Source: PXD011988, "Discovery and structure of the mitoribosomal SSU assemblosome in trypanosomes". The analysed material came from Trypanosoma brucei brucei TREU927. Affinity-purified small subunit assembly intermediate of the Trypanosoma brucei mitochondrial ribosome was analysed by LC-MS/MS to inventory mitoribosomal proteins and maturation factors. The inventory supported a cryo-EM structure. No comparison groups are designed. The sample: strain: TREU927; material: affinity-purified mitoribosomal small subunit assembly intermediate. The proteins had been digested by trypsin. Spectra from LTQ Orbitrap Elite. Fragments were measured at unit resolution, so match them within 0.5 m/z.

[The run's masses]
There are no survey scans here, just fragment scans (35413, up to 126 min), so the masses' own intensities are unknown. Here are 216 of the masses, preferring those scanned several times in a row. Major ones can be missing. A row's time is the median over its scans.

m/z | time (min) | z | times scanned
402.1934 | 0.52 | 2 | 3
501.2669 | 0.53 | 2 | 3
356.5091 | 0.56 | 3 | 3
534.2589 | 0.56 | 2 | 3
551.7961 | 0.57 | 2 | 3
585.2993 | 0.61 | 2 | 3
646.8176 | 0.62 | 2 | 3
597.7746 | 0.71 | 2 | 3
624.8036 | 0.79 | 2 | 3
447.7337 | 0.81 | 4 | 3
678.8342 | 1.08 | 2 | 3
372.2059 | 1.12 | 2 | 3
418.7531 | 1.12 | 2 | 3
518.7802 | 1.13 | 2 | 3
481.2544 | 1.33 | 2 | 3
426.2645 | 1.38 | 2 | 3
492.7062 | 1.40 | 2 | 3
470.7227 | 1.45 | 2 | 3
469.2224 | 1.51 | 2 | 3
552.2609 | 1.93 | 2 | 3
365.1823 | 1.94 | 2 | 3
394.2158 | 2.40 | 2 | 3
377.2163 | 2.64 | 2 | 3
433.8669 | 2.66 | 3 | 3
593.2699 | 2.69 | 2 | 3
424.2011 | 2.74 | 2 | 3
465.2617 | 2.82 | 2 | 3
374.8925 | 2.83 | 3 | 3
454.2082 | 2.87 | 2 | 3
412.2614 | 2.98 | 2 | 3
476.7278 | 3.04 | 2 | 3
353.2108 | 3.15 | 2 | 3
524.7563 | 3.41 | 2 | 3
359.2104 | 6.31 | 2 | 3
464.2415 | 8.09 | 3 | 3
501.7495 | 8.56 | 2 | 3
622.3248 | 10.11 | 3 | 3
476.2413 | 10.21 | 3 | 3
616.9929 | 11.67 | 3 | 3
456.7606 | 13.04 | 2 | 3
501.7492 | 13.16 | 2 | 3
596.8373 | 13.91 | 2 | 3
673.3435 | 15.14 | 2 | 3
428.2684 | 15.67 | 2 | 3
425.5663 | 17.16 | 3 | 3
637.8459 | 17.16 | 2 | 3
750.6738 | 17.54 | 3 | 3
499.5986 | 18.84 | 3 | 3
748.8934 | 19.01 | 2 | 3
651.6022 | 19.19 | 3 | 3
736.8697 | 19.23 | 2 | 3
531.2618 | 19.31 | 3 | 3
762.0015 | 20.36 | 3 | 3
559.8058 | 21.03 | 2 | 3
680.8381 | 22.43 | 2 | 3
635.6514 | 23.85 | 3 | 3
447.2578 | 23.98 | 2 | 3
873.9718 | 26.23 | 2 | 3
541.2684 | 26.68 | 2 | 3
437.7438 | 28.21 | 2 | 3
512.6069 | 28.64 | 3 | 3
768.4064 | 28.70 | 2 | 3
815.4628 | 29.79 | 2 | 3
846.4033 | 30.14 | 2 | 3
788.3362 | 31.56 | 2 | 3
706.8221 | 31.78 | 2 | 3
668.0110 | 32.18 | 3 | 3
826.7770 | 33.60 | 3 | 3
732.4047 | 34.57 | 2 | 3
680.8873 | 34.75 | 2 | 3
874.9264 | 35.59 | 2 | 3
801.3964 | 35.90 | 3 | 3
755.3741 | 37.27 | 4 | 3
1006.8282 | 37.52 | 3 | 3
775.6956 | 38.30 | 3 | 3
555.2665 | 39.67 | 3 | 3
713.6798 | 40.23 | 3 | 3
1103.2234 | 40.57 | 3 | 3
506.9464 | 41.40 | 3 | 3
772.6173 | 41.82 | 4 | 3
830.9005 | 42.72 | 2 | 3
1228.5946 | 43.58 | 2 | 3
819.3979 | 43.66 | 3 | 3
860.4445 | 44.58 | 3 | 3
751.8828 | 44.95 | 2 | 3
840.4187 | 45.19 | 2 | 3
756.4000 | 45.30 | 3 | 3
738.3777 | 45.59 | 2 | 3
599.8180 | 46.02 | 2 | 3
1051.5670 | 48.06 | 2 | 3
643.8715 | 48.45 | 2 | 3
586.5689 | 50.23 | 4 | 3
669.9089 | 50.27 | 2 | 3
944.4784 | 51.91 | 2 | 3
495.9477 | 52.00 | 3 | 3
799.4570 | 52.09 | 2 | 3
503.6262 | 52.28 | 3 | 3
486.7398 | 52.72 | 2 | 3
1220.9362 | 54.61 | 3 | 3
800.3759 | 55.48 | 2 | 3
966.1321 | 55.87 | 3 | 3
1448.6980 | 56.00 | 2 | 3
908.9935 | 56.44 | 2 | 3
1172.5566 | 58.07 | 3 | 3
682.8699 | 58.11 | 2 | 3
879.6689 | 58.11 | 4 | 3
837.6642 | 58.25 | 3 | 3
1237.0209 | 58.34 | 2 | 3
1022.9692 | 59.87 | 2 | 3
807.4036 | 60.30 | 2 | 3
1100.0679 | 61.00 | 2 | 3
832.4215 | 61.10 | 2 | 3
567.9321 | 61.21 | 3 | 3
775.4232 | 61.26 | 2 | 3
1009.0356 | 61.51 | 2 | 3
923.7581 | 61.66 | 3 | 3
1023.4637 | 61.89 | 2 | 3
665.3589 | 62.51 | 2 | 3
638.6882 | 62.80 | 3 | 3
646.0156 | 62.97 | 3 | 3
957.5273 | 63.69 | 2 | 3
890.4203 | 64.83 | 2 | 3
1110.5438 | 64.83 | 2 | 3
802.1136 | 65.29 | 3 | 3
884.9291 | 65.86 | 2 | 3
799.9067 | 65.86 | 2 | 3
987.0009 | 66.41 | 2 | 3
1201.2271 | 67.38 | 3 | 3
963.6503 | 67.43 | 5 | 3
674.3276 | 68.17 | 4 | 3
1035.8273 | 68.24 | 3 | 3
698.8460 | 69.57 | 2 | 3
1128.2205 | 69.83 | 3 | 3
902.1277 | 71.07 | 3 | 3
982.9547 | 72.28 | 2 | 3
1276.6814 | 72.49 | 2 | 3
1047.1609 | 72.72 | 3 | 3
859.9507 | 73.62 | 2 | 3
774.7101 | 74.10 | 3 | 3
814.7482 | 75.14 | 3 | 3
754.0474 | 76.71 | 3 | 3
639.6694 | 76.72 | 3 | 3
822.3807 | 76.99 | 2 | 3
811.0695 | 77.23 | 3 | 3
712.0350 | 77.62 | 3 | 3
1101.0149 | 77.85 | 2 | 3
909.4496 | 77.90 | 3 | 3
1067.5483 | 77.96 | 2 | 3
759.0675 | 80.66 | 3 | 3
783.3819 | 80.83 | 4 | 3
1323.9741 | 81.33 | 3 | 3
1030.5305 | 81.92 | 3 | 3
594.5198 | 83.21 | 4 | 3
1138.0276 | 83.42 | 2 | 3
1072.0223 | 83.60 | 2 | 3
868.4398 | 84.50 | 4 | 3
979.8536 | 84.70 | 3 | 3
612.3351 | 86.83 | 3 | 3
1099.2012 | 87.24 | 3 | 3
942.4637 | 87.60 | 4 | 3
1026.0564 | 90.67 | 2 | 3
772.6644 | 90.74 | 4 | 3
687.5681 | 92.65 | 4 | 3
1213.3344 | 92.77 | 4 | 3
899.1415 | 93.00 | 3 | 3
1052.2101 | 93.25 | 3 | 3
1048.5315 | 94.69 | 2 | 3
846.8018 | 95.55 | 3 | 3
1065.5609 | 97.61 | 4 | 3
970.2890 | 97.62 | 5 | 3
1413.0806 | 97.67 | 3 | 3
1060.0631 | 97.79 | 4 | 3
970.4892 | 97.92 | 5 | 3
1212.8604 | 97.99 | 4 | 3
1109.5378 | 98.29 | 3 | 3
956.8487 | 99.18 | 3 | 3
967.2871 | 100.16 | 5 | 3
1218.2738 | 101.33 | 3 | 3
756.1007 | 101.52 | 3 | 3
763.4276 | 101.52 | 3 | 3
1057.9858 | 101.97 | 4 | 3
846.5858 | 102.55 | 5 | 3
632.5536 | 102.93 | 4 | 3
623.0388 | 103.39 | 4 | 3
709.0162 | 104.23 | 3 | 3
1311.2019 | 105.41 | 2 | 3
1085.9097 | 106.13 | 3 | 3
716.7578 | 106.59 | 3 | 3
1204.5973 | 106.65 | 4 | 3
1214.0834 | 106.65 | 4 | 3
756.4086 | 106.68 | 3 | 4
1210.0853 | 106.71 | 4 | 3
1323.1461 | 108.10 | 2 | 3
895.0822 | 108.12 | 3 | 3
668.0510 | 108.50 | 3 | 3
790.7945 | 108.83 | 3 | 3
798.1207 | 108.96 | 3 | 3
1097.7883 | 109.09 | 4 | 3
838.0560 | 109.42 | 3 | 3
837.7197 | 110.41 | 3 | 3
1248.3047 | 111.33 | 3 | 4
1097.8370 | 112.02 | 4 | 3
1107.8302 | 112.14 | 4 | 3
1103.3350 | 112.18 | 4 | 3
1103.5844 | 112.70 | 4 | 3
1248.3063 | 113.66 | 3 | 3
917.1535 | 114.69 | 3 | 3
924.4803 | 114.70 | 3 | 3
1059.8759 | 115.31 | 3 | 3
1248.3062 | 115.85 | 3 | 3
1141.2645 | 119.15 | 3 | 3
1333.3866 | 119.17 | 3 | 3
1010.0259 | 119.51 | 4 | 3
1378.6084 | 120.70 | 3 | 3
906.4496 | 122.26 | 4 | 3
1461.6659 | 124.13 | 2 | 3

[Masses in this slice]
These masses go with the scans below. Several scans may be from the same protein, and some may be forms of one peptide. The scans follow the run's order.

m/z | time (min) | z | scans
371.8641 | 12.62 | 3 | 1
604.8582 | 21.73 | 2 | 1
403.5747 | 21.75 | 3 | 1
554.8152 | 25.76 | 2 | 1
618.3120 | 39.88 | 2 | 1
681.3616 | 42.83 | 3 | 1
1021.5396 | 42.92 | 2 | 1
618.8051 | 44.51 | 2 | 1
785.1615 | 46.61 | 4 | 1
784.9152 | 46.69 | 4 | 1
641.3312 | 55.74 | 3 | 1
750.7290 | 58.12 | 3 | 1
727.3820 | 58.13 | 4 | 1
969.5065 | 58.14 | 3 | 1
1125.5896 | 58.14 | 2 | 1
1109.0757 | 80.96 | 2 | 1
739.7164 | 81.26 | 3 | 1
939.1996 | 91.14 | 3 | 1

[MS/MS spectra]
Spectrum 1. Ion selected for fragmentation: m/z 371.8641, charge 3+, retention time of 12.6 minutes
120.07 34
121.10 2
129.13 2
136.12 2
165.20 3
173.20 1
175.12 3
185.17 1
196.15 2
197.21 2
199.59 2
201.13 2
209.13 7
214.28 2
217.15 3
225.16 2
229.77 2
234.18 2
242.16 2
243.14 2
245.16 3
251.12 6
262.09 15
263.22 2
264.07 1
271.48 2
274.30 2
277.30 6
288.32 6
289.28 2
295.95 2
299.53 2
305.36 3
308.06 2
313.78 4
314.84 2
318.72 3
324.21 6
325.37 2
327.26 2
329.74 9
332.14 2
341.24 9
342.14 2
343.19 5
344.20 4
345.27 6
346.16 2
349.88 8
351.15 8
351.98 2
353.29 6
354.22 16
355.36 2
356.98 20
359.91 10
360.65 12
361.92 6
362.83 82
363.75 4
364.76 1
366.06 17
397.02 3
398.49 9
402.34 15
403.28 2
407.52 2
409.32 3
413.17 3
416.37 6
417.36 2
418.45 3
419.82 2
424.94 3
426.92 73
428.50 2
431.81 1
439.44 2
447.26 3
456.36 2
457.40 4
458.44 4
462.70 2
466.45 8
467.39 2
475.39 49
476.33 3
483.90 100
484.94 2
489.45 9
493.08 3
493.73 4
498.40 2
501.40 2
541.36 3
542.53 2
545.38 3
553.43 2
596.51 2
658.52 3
What each peak is:
120.07: imm(F)
175.12: y1
262.09: b2
329.74: y5++
366.06: precursor-H2O+++
398.49: y6++
426.92: y7++
483.90: y8++
545.38: y4
Best hit: FNGHLEQIR - almost certain, 99%

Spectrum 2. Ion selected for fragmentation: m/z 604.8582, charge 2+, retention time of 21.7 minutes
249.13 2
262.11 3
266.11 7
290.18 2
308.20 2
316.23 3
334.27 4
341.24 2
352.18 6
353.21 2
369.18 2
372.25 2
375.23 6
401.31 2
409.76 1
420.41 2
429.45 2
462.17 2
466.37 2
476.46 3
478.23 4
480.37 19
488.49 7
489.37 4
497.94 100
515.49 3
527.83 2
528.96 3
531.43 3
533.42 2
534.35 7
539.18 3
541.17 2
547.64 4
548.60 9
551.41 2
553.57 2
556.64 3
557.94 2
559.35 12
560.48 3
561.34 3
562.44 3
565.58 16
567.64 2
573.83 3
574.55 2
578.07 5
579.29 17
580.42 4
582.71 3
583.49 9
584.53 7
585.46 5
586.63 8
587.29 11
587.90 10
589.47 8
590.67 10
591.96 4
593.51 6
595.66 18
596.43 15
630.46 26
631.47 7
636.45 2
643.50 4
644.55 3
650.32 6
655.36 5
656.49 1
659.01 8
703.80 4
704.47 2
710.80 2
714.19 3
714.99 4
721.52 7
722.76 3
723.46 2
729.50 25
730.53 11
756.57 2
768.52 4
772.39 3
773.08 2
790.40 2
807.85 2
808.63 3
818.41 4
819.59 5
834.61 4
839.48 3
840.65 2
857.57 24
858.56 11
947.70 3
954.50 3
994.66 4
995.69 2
What each peak is:
262.11: y2
334.27: b3-H2O
352.18: b3
353.21: b3 isotope
375.23: y3
480.37: b4
488.49: y4
497.94: y9++
548.60: y10++
559.35: y5
560.48: y5 isotope
561.34: b5-H2O
579.29: b5
580.42: b5 isotope
595.66: precursor-H2O++
630.46: y6
631.47: y6 isotope
650.32: b6
704.47: b7-NH3
721.52: b7
729.50: y7
730.53: y7 isotope
834.61: b8
857.57: y8
858.56: y8 isotope
947.70: b9
994.66: y9
995.69: y9 isotope
Best hit: LTHQVAALLSR - almost certain, 99%

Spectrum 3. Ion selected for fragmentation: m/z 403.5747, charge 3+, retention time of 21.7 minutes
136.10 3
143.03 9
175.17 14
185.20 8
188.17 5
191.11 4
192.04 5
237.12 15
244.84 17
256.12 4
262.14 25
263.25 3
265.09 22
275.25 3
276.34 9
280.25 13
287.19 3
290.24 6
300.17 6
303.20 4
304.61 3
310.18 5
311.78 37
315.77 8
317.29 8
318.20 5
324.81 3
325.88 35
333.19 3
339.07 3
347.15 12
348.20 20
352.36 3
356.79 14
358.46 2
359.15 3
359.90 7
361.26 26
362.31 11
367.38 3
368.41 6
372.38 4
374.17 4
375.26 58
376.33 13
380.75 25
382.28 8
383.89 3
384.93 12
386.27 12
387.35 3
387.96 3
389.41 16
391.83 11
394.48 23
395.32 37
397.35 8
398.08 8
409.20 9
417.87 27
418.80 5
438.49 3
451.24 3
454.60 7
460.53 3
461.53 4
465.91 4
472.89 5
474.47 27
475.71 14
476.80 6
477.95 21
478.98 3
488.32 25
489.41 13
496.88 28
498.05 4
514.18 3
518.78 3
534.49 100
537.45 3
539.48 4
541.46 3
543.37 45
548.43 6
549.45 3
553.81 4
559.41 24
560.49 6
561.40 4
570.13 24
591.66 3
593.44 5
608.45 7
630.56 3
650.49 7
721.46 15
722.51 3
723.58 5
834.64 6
Same neutral mass as scan 2, in a different charge state and at about the same time. Shared peaks include scan 2's b6, b7, y2, y3, y4 and y5.
What each peak is:
175.17: y1
244.84: y4++
262.14: y2
280.25: y5++
315.77: y6++
325.88: b6++
361.26: b7++
375.26: y3
376.33: y3 isotope
417.87: b8++
474.47: b9++
488.32: y4
559.41: y5
560.49: y5 isotope
650.49: b6
721.46: b7
722.51: b7 isotope
Best hit: LTHQVAALLSR - almost certain, 99%

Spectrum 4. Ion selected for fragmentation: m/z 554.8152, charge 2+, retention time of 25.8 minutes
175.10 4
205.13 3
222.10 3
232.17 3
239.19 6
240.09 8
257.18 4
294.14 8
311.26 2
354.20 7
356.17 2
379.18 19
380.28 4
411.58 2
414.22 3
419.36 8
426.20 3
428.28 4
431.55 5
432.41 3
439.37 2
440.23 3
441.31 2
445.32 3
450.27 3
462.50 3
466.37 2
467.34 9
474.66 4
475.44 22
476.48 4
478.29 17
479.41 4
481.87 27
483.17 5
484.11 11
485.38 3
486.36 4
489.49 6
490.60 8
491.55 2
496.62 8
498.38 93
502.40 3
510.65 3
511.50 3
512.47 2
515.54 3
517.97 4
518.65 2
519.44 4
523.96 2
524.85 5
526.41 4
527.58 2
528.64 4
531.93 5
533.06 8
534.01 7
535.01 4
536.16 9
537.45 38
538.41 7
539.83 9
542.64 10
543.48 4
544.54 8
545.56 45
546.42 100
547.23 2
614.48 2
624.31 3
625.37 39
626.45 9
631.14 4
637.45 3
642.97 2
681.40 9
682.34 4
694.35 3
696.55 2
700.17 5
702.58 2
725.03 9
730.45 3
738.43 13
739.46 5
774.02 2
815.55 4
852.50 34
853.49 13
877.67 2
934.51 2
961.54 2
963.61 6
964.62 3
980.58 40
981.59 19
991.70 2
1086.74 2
What each peak is:
175.10: y1
232.17: y2
239.19: b2-H2O
257.18: b2
354.20: b3-NH3
379.18: y3
380.28: y3 isotope
466.37: b4-H2O
467.34: b4-NH3
478.29: y4
479.41: y4 isotope
545.56: precursor-H2O++
625.37: y5
626.45: y5 isotope
730.45: b6
738.43: y6
739.46: y6 isotope
852.50: y7
853.49: y7 isotope
934.51: b8
980.58: y8
981.59: y8 isotope
Best hit: KQNLFVFGR - almost certain, 99%

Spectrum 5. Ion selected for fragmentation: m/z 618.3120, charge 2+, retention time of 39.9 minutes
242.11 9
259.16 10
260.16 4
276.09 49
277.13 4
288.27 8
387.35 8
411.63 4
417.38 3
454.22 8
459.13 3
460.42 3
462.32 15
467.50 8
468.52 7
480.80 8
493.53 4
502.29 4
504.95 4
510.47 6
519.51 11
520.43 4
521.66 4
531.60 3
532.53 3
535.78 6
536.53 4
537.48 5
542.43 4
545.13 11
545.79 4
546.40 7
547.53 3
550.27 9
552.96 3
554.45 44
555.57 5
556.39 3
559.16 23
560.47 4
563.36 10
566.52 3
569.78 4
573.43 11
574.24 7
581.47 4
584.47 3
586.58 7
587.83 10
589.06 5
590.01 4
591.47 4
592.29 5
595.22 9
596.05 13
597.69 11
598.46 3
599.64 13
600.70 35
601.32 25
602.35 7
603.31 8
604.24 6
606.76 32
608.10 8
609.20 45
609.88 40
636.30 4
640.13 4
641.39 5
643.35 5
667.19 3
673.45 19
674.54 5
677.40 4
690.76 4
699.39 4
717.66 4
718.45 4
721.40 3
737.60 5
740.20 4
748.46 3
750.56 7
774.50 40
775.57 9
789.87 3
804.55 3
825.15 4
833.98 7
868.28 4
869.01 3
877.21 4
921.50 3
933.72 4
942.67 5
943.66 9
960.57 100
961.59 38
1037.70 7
What each peak is:
259.16: b2-NH3
276.09: b2
288.27: y2
387.35: y3
462.32: b3
480.80: y8++
502.29: y4
546.40: b4-NH3
547.53: b4-NH3 isotope
563.36: b4
609.20: precursor-H2O++
673.45: y6
674.54: y6 isotope
677.40: b5
774.50: y7
775.57: y7 isotope
960.57: y8
961.59: y8 isotope
Best hit: FQWTNGDVLR - almost certain, 99%

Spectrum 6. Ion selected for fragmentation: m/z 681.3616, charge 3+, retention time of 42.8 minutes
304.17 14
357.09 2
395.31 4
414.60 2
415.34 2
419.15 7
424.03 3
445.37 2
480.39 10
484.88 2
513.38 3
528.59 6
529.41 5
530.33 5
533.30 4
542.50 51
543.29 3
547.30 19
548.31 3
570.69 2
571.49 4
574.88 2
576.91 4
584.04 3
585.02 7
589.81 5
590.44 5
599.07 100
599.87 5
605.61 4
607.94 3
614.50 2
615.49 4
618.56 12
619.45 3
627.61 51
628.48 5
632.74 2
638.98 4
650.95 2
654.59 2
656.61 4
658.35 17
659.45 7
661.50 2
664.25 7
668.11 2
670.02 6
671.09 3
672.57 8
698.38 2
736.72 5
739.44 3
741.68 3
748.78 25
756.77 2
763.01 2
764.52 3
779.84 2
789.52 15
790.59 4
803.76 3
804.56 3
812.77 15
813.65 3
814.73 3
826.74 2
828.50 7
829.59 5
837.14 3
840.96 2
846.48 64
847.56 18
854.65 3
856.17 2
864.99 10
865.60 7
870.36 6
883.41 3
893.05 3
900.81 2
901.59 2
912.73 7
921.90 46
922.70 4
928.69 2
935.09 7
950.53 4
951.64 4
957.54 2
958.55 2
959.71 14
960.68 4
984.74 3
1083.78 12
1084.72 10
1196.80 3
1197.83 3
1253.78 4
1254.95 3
What each peak is:
304.17: y2
415.34: b4
480.39: y8++
542.50: b10++
547.30: y4
548.31: y4 isotope
571.49: b5
599.07: b11++
618.56: b12-H2O++
627.61: b12++
658.35: y5-H2O
659.45: y5-H2O isotope
748.78: b14++
789.52: y6
790.59: y6 isotope
812.77: b15++
846.48: y7
847.56: y7 isotope
864.99: y15++
921.90: y16++
959.71: y8
960.68: y8 isotope
984.74: b9
1083.78: b10
1084.72: b10 isotope
1196.80: b11
1253.78: b12
1254.95: b12 isotope
Best hit: SLLTRPC[Carbamidomethyl]VGVLGIEQDER - almost certain, 99%

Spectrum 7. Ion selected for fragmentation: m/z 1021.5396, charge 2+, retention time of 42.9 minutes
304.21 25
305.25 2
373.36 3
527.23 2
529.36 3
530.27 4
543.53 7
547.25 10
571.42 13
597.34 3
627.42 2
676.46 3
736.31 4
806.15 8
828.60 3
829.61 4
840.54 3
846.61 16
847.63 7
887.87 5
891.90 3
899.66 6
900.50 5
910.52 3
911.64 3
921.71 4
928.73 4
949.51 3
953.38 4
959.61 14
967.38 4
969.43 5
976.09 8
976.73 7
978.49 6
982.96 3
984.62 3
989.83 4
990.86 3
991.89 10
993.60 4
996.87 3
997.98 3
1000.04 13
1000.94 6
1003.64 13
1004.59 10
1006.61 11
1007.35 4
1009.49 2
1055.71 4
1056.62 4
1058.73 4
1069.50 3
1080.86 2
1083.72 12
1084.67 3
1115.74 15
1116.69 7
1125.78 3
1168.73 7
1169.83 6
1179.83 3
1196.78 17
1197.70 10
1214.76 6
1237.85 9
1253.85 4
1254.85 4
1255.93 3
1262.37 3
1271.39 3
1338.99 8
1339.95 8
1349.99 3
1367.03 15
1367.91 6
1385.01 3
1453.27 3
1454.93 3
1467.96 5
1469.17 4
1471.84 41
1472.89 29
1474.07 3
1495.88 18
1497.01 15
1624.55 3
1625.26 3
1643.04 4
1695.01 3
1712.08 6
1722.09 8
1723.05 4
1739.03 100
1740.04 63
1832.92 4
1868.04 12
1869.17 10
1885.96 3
The same neutral mass as scan 6, at another charge and at about the same time. The peaks in common include that scan's b10, b11, b12, y2, y4, y7, y8 and y16++.
What each peak is:
304.21: y2
529.36: y4-H2O
543.53: a5
547.25: y4
571.42: b5
676.46: y5
828.60: b7
846.61: y7
847.63: y7 isotope
899.66: a8
910.52: b8-NH3
921.71: y16++
959.61: y8
984.62: b9
1055.71: a10
1058.73: y9
1083.72: b10
1084.67: b10 isotope
1115.74: y10
1116.69: y10 isotope
1179.83: b11-NH3
1196.78: b11
1214.76: y11
1253.85: b12
1254.85: b12 isotope
1367.03: b13
1367.91: b13 isotope
1467.96: a14
1471.84: y13
1472.89: y13 isotope
1495.88: b14
1497.01: b14 isotope
1722.09: b16-NH3
1723.05: b16-NH3 isotope
1739.03: b16
1740.04: b16 isotope
1868.04: b17
1869.17: b17 isotope
Best hit: SLLTRPC[Carbamidomethyl]VGVLGIEQDER - almost certain, 99%

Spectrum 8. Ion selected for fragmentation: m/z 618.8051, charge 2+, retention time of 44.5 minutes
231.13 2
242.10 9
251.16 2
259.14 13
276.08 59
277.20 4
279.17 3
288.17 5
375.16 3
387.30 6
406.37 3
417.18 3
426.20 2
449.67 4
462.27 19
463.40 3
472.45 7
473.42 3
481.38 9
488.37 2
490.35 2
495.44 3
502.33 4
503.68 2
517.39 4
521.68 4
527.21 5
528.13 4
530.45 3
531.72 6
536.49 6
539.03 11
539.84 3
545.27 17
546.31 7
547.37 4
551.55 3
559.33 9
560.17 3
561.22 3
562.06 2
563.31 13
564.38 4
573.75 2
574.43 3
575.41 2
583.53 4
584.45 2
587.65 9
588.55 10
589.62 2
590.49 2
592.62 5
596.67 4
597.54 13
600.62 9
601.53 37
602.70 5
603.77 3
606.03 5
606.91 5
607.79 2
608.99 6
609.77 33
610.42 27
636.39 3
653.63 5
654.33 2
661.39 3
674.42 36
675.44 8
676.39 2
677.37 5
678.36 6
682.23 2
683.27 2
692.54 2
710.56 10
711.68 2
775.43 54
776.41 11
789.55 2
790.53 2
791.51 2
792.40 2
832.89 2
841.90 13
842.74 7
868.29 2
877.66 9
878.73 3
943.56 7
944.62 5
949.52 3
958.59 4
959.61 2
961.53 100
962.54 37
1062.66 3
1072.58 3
Against scan 5, the neutral mass is about 0.99 Da heavier. Shared peaks include that scan's b2, b3, b4, y2, y3 and y4.
What each peak is:
259.14: b2-NH3
276.08: b2
288.17: y2
387.30: y3
462.27: b3
463.40: b3 isotope
481.38: y8++
502.33: y4
545.27: b4-H2O
559.33: y5
560.17: y5 isotope
563.31: b4
564.38: b4 isotope
609.77: precursor-H2O++
661.39: b5-NH3
674.42: y6
675.44: y6 isotope
678.36: b5
775.43: y7
776.41: y7 isotope
943.56: y8-H2O
944.62: y8-H2O isotope
949.52: b8
961.53: y8
962.54: y8 isotope
1062.66: b9
1072.58: y9-NH3
Best hit: FQWTN[Deamidated]GDVLR - almost certain, 99%

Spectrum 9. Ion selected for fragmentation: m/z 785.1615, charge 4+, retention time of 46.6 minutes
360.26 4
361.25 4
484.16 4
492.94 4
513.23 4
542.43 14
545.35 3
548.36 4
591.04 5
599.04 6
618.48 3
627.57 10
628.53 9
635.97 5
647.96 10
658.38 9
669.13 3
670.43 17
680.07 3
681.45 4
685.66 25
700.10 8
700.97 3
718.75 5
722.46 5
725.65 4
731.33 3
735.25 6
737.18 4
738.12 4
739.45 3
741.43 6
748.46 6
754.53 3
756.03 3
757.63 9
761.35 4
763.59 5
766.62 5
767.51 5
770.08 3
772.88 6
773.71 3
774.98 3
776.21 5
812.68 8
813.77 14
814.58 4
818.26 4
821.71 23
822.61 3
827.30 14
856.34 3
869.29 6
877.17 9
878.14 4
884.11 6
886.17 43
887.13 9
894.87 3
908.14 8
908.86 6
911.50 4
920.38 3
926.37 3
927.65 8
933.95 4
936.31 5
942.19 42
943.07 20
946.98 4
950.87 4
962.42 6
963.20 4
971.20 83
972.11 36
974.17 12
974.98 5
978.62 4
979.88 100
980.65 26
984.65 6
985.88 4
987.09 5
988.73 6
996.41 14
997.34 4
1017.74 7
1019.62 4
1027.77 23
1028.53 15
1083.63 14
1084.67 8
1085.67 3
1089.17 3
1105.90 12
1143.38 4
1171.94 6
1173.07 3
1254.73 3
Against scan 6, the neutral mass is about 1095.55 Da heavier. Recurring here: that scan's b9, b10, b12++ and b15++.
What each peak is:
542.43: b10++ or y13-H2O+++
545.35: y4
627.57: b12++
658.38: y5
812.68: b15++
821.71: y13++ or b22-H2O+++
886.17: y14++
927.65: b8
942.19: y24+++
971.20: y16++
979.88: y25+++
984.65: b9
1083.63: b10
1084.67: b10 isotope
1105.90: y19++
Best hit: SLLTRPC[Carbamidomethyl]VGVLGIEQDERFN[Deamidated]GHLEQIR - highly likely, 85%

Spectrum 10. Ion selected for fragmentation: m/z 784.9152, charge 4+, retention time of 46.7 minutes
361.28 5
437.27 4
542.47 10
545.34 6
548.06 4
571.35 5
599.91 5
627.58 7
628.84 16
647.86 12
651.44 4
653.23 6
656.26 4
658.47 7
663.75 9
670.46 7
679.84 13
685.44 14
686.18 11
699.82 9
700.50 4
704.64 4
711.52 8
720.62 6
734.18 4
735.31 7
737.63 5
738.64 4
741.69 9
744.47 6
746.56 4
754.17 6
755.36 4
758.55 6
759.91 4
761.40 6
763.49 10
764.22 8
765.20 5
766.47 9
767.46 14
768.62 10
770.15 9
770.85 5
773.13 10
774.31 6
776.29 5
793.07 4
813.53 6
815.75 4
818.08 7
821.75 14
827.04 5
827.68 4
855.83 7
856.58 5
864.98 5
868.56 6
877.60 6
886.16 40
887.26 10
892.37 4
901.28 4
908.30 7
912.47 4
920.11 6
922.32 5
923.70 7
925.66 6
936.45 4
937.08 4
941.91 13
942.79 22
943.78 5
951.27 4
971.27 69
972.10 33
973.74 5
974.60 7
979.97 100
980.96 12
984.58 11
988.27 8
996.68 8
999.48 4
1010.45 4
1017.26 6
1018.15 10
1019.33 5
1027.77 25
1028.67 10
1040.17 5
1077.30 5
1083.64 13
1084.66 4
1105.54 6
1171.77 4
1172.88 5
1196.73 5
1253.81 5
Compared with scan 9, the neutral mass is about 0.99 Da lighter. The peaks in common include that scan's b9, b10, y4, y5, y14++, y16++ and y25+++.
What each peak is:
542.47: b10++
545.34: y4
571.35: b5
628.84: y15+++
647.86: y16+++
658.47: y5
685.44: y17+++
699.82: y11++
821.75: y13++
886.16: y14++
942.79: y15++
971.27: y16++
979.97: y25+++
984.58: b9
1027.77: y17++
1083.64: b10
1084.66: b10 isotope
1196.73: b11
1253.81: b12
Best hit: SLLTRPC[Carbamidomethyl]VGVLGIEQDERFNGHLEQIR - almost certain, 99%

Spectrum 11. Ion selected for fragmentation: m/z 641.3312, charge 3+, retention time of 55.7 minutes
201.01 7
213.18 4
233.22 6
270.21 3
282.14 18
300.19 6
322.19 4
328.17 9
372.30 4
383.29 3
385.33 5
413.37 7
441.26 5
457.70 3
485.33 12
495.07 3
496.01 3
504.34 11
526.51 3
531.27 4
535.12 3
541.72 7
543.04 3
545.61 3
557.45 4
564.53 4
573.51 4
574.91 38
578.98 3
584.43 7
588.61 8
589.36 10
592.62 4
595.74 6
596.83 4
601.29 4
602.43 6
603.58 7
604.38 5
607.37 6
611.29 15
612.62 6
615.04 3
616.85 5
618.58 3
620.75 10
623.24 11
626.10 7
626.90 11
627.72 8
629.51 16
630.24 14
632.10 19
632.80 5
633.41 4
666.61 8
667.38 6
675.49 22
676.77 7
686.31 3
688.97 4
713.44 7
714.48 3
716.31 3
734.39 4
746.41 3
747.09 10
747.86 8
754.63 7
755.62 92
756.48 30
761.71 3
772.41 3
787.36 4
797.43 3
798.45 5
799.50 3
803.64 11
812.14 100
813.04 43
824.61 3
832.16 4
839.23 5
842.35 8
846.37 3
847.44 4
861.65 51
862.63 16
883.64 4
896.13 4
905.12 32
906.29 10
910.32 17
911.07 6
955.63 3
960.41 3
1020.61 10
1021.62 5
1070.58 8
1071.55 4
What each peak is:
282.14: b3-H2O
300.19: b3
413.37: b4
574.91: y13+++
611.29: y9++
630.24: y5
675.49: y10++
755.62: y11++
812.14: y12++
861.65: y13++
905.12: y14++
Best hit: LSVLC[Carbamidomethyl]QC[Carbamidomethyl]FFHTQLLR - almost certain, 99%

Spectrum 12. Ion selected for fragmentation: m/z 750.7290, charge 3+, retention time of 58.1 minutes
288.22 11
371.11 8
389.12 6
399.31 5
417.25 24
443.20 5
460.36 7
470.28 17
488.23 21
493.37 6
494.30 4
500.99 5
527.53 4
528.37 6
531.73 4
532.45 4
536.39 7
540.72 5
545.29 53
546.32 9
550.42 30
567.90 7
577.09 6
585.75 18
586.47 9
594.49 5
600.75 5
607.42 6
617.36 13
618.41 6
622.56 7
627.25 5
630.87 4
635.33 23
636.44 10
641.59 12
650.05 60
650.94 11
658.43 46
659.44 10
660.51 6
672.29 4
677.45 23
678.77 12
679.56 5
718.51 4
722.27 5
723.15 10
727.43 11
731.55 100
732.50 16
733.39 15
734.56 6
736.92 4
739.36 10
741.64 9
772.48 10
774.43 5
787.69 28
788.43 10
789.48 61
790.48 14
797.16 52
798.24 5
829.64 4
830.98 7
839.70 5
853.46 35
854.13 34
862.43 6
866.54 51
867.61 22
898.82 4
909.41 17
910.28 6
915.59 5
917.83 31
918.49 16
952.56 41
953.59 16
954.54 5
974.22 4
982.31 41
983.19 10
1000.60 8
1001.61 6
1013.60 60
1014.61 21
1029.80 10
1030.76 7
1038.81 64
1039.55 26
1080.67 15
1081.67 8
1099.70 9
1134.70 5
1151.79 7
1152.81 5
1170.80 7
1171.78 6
What each peak is:
288.22: y2
399.31: y3-H2O
417.25: y3
500.99: b9++
528.37: y4-NH3
545.29: y4
546.32: y4 isotope
550.42: b10++
585.75: b11++
650.05: b12++
658.43: y5
677.45: b6
727.43: y18+++
731.55: b13++
739.36: y12++
772.48: y6-NH3
774.43: b7
787.69: y13++
789.48: y6
790.48: y6 isotope
797.16: b14++
853.46: b15++ or b8-H2O
917.83: b16++
952.56: y7
953.59: y7 isotope
982.31: b17++
1000.60: b9
1001.61: b9 isotope
1029.80: b18-H2O++
1038.81: b18++
1080.67: y8
1081.67: y8 isotope
1099.70: b10
1170.80: b11
1171.78: b11 isotope
Best hit: ALQQHVPPEVAQYMLQELR - almost certain, 99%

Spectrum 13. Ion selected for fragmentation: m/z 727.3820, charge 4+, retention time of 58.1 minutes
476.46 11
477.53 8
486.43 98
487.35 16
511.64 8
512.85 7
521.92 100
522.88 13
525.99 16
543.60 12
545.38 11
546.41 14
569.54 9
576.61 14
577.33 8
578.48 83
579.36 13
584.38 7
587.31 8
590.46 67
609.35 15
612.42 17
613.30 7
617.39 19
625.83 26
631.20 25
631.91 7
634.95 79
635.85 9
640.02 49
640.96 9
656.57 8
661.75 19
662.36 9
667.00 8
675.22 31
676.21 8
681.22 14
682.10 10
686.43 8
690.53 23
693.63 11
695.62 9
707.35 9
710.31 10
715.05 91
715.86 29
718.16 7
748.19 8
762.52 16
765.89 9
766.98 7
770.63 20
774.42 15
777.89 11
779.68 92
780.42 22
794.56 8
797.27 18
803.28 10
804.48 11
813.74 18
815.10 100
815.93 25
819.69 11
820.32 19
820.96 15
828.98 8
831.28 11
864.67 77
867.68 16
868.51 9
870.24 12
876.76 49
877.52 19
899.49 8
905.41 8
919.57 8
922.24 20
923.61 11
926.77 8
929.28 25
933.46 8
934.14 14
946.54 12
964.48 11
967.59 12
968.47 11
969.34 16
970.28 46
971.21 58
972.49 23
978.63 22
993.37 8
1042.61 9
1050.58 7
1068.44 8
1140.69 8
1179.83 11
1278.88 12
What each peak is:
486.43: y9++
521.92: y10++
525.99: b9++
546.41: b5 or y4
578.48: y11++
590.46: b10++
634.95: y12++
640.02: b11++
715.05: y13++
779.68: y14++
794.56: b7
803.28: y7
815.10: y15++
864.67: y16++
876.76: b15++
905.41: b8-NH3
929.28: y17++
971.21: y9
1042.61: y10
1050.58: b9
Best hit: VPLHVFTQQEVAEC[Carbamidomethyl]IIAPAGSIHFSR - almost certain, 99%

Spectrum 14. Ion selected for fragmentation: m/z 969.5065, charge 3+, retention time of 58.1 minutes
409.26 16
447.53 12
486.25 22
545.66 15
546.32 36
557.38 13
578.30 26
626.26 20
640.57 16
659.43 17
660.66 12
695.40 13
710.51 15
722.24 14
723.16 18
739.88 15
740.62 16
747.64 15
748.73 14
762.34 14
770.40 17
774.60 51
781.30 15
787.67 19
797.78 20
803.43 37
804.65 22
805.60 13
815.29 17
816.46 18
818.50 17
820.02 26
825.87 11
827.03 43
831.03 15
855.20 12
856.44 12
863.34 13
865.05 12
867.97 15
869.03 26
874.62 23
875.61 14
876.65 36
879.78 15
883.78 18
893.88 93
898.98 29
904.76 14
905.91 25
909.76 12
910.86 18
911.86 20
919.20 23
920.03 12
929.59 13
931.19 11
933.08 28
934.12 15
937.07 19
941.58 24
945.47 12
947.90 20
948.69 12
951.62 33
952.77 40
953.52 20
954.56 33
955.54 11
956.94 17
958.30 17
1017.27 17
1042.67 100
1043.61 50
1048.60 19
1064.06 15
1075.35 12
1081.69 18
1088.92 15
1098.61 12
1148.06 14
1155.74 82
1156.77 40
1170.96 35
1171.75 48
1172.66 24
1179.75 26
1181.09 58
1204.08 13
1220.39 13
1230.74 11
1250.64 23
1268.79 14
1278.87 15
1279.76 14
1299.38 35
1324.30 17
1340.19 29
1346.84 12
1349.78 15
The same neutral mass as scan 13, at another charge and at about the same time. The peaks in common include scan 13's b15++, y7 and y10.
What each peak is:
409.26: y3
546.32: y4 or b5
659.43: y5
739.88: b13++
803.43: y7
820.02: b14++
874.62: y8
875.61: y8 isotope
876.65: b15++
933.08: b16++
1017.27: b18++
1042.67: y10
1043.61: y10 isotope
1155.74: y11
1156.77: y11 isotope
1179.75: b10
1181.09: y21++ or b22++
1230.74: y22++
1268.79: y12
1278.87: b11
1279.76: b11 isotope
1299.38: y23++
1349.78: b12
Best hit: VPLHVFTQQEVAEC[Carbamidomethyl]IIAPAGSIHFSR - almost certain, 99%

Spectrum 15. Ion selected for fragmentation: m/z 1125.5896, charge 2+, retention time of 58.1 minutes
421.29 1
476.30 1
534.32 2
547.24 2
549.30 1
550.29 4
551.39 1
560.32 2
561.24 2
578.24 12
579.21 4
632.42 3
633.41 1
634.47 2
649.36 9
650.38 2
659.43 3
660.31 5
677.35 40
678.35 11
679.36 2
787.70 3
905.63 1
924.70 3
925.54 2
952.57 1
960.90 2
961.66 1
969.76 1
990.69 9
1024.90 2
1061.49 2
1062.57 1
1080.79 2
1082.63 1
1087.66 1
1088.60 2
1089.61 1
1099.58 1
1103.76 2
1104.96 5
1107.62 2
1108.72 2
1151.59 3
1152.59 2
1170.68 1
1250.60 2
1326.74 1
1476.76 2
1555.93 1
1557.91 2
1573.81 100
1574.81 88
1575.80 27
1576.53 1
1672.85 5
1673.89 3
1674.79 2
What each peak is:
550.29: a5
578.24: b5
579.21: b5 isotope
649.36: a6
659.43: b6-H2O
660.31: b6-NH3
677.35: b6
678.35: b6 isotope
1099.58: b10
1151.59: y9
1573.81: y13
1574.81: y13 isotope
1672.85: y14
1673.89: y14 isotope
Best hit: ALQQHVPPEVAQYMLQELR - almost certain, 99%

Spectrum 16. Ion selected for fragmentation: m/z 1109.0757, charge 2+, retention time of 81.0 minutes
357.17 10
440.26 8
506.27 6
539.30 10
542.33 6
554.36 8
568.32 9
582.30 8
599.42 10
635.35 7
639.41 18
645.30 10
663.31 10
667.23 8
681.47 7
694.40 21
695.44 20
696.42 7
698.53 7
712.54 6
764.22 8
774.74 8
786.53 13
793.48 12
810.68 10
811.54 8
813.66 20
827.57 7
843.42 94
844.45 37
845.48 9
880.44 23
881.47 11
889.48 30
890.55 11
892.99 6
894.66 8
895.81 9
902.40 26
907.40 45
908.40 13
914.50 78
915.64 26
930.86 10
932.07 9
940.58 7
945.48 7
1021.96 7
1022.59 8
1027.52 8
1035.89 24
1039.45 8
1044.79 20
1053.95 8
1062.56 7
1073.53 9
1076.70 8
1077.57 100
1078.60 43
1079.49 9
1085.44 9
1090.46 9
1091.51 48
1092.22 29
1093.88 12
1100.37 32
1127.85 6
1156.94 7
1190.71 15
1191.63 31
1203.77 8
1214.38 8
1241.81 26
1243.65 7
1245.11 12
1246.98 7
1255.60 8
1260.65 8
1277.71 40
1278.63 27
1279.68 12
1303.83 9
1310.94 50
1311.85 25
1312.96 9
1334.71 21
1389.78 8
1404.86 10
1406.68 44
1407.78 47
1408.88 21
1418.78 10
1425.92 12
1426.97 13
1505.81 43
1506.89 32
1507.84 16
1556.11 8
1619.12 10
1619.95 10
What each peak is:
357.17: b3
440.26: y3
539.30: y9++
568.32: y4
582.30: b5-NH3
599.42: b5
639.41: y5
694.40: b6-H2O
712.54: b6
786.53: y6
793.48: b7-H2O
811.54: b7
843.42: y7
844.45: y7 isotope
914.50: y8
915.64: y8 isotope
940.58: b8
1027.52: b9
1077.57: y9
1078.60: y9 isotope
1100.37: precursor-H2O++
1190.71: y10
1260.65: y11-NH3
1277.71: y11
1278.63: y11 isotope
1303.83: b11
1389.78: y12-NH3
1406.68: y12
1407.78: y12 isotope
1505.81: y13
1506.89: y13 isotope
Best hit: INELEIVESLYAGFAQQHR - highly likely, 90%

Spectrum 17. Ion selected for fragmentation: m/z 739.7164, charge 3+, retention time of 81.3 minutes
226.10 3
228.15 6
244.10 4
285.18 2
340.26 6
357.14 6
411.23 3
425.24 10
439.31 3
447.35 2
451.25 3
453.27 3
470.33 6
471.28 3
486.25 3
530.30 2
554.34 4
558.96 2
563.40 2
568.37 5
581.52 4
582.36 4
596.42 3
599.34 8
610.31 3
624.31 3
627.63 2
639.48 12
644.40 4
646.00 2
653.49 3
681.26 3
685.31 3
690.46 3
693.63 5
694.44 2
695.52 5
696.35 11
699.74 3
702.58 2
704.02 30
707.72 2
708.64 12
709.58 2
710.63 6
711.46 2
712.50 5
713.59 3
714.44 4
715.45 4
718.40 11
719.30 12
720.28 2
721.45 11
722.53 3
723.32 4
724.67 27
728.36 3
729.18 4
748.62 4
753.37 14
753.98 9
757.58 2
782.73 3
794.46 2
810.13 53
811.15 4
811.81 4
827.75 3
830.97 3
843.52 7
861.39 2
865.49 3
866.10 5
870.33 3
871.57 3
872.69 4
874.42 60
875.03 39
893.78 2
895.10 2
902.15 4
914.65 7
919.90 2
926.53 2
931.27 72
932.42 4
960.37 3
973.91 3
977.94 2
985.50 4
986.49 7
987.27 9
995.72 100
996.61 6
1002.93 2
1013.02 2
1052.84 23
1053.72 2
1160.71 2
The same neutral mass as scan 16, at another charge and at about the same time. Recurring here: scan 16's b5, b6, y4 and y7.
What each peak is:
228.15: b2
340.26: b3-NH3
453.27: b4-NH3
470.33: b4
568.37: y4
599.34: b5
639.48: y5 or y11++
704.02: y12++
712.50: b6
713.59: b6 isotope
753.37: y13++
794.46: b7-NH3
810.13: y14++
843.52: y7
874.42: y15++
931.27: y16++
995.72: y17++
1052.84: y18++
Best hit: INELEIVESLYAGFAQQHR - almost certain, 99%

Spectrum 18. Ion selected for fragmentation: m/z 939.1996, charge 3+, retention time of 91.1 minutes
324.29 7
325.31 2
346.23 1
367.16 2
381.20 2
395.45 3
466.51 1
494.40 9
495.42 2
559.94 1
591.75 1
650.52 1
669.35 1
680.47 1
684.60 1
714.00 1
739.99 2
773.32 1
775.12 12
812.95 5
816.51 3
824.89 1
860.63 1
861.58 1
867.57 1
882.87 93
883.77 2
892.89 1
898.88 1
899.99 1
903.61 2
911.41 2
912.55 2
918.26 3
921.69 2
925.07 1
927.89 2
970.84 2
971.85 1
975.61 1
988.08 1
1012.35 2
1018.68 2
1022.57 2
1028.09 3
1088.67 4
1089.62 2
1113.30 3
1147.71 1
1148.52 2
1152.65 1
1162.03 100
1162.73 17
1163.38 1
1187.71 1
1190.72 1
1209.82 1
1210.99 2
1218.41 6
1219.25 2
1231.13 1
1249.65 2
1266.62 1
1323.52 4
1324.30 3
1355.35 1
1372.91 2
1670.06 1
What each peak is:
381.20: b4
494.40: b5
495.42: b5 isotope
775.12: y21+++
882.87: y24+++
1113.30: y20++
1162.03: y21++
1218.41: y22++
1323.52: y24++
Best hit: AVPLLPGLDAATLIHFTDLLMRPGQR - about even, 55%

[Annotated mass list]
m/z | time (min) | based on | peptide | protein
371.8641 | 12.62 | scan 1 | FNGHLEQIR | rRNA adenine N(6)-methyltransferase (Q38BN0)
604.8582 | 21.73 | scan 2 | LTHQVAALLSR | rRNA adenine N(6)-methyltransferase (Q38BN0)
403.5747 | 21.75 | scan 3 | LTHQVAALLSR | rRNA adenine N(6)-methyltransferase (Q38BN0)
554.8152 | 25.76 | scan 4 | KQNLFVFGR | rRNA adenine N(6)-methyltransferase (Q38BN0)
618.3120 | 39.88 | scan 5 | FQWTNGDVLR | rRNA adenine N(6)-methyltransferase (Q38BN0)
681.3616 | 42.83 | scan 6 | SLLTRPC[Carbamidomethyl]VGVLGIEQDER | rRNA adenine N(6)-methyltransferase (Q38BN0)
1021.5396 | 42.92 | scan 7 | SLLTRPC[Carbamidomethyl]VGVLGIEQDER | rRNA adenine N(6)-methyltransferase (Q38BN0)
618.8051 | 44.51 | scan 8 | FQWTN[Deamidated]GDVLR | rRNA adenine N(6)-methyltransferase (Q38BN0)
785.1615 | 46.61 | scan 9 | SLLTRPC[Carbamidomethyl]VGVLGIEQDERFN[Deamidated]GHLEQIR | rRNA adenine N(6)-methyltransferase (Q38BN0)
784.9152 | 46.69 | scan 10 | SLLTRPC[Carbamidomethyl]VGVLGIEQDERFNGHLEQIR | rRNA adenine N(6)-methyltransferase (Q38BN0)
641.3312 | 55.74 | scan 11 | LSVLC[Carbamidomethyl]QC[Carbamidomethyl]FFHTQLLR | rRNA adenine N(6)-methyltransferase (Q38BN0)
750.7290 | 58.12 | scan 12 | ALQQHVPPEVAQYMLQELR | rRNA adenine N(6)-methyltransferase (Q38BN0)
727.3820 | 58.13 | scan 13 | VPLHVFTQQEVAEC[Carbamidomethyl]IIAPAGSIHFSR | rRNA adenine N(6)-methyltransferase (Q38BN0)
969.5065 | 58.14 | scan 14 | VPLHVFTQQEVAEC[Carbamidomethyl]IIAPAGSIHFSR | rRNA adenine N(6)-methyltransferase (Q38BN0)
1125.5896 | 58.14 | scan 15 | ALQQHVPPEVAQYMLQELR | rRNA adenine N(6)-methyltransferase (Q38BN0)
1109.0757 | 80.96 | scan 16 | INELEIVESLYAGFAQQHR | rRNA adenine N(6)-methyltransferase (Q38BN0)
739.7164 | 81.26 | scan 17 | INELEIVESLYAGFAQQHR | rRNA adenine N(6)-methyltransferase (Q38BN0)
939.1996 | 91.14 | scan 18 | AVPLLPGLDAATLIHFTDLLMRPGQR (uncertain) | rRNA adenine N(6)-methyltransferase (Q38BN0), if the peptide is right

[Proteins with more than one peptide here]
- Scans 1, 2, 3, 4, 5, 6, 7, 8, 9, 10, 11, 12, 13, 14, 15, 16 and 17: 10 peptides of rRNA adenine N(6)-methyltransferase (Tb10.70.3680, Q38BN0). These scans cover residues 78-88, 111-137, 144-172, 306-355 and 411-429 of its 467 residues. Scan 18 may belong here too.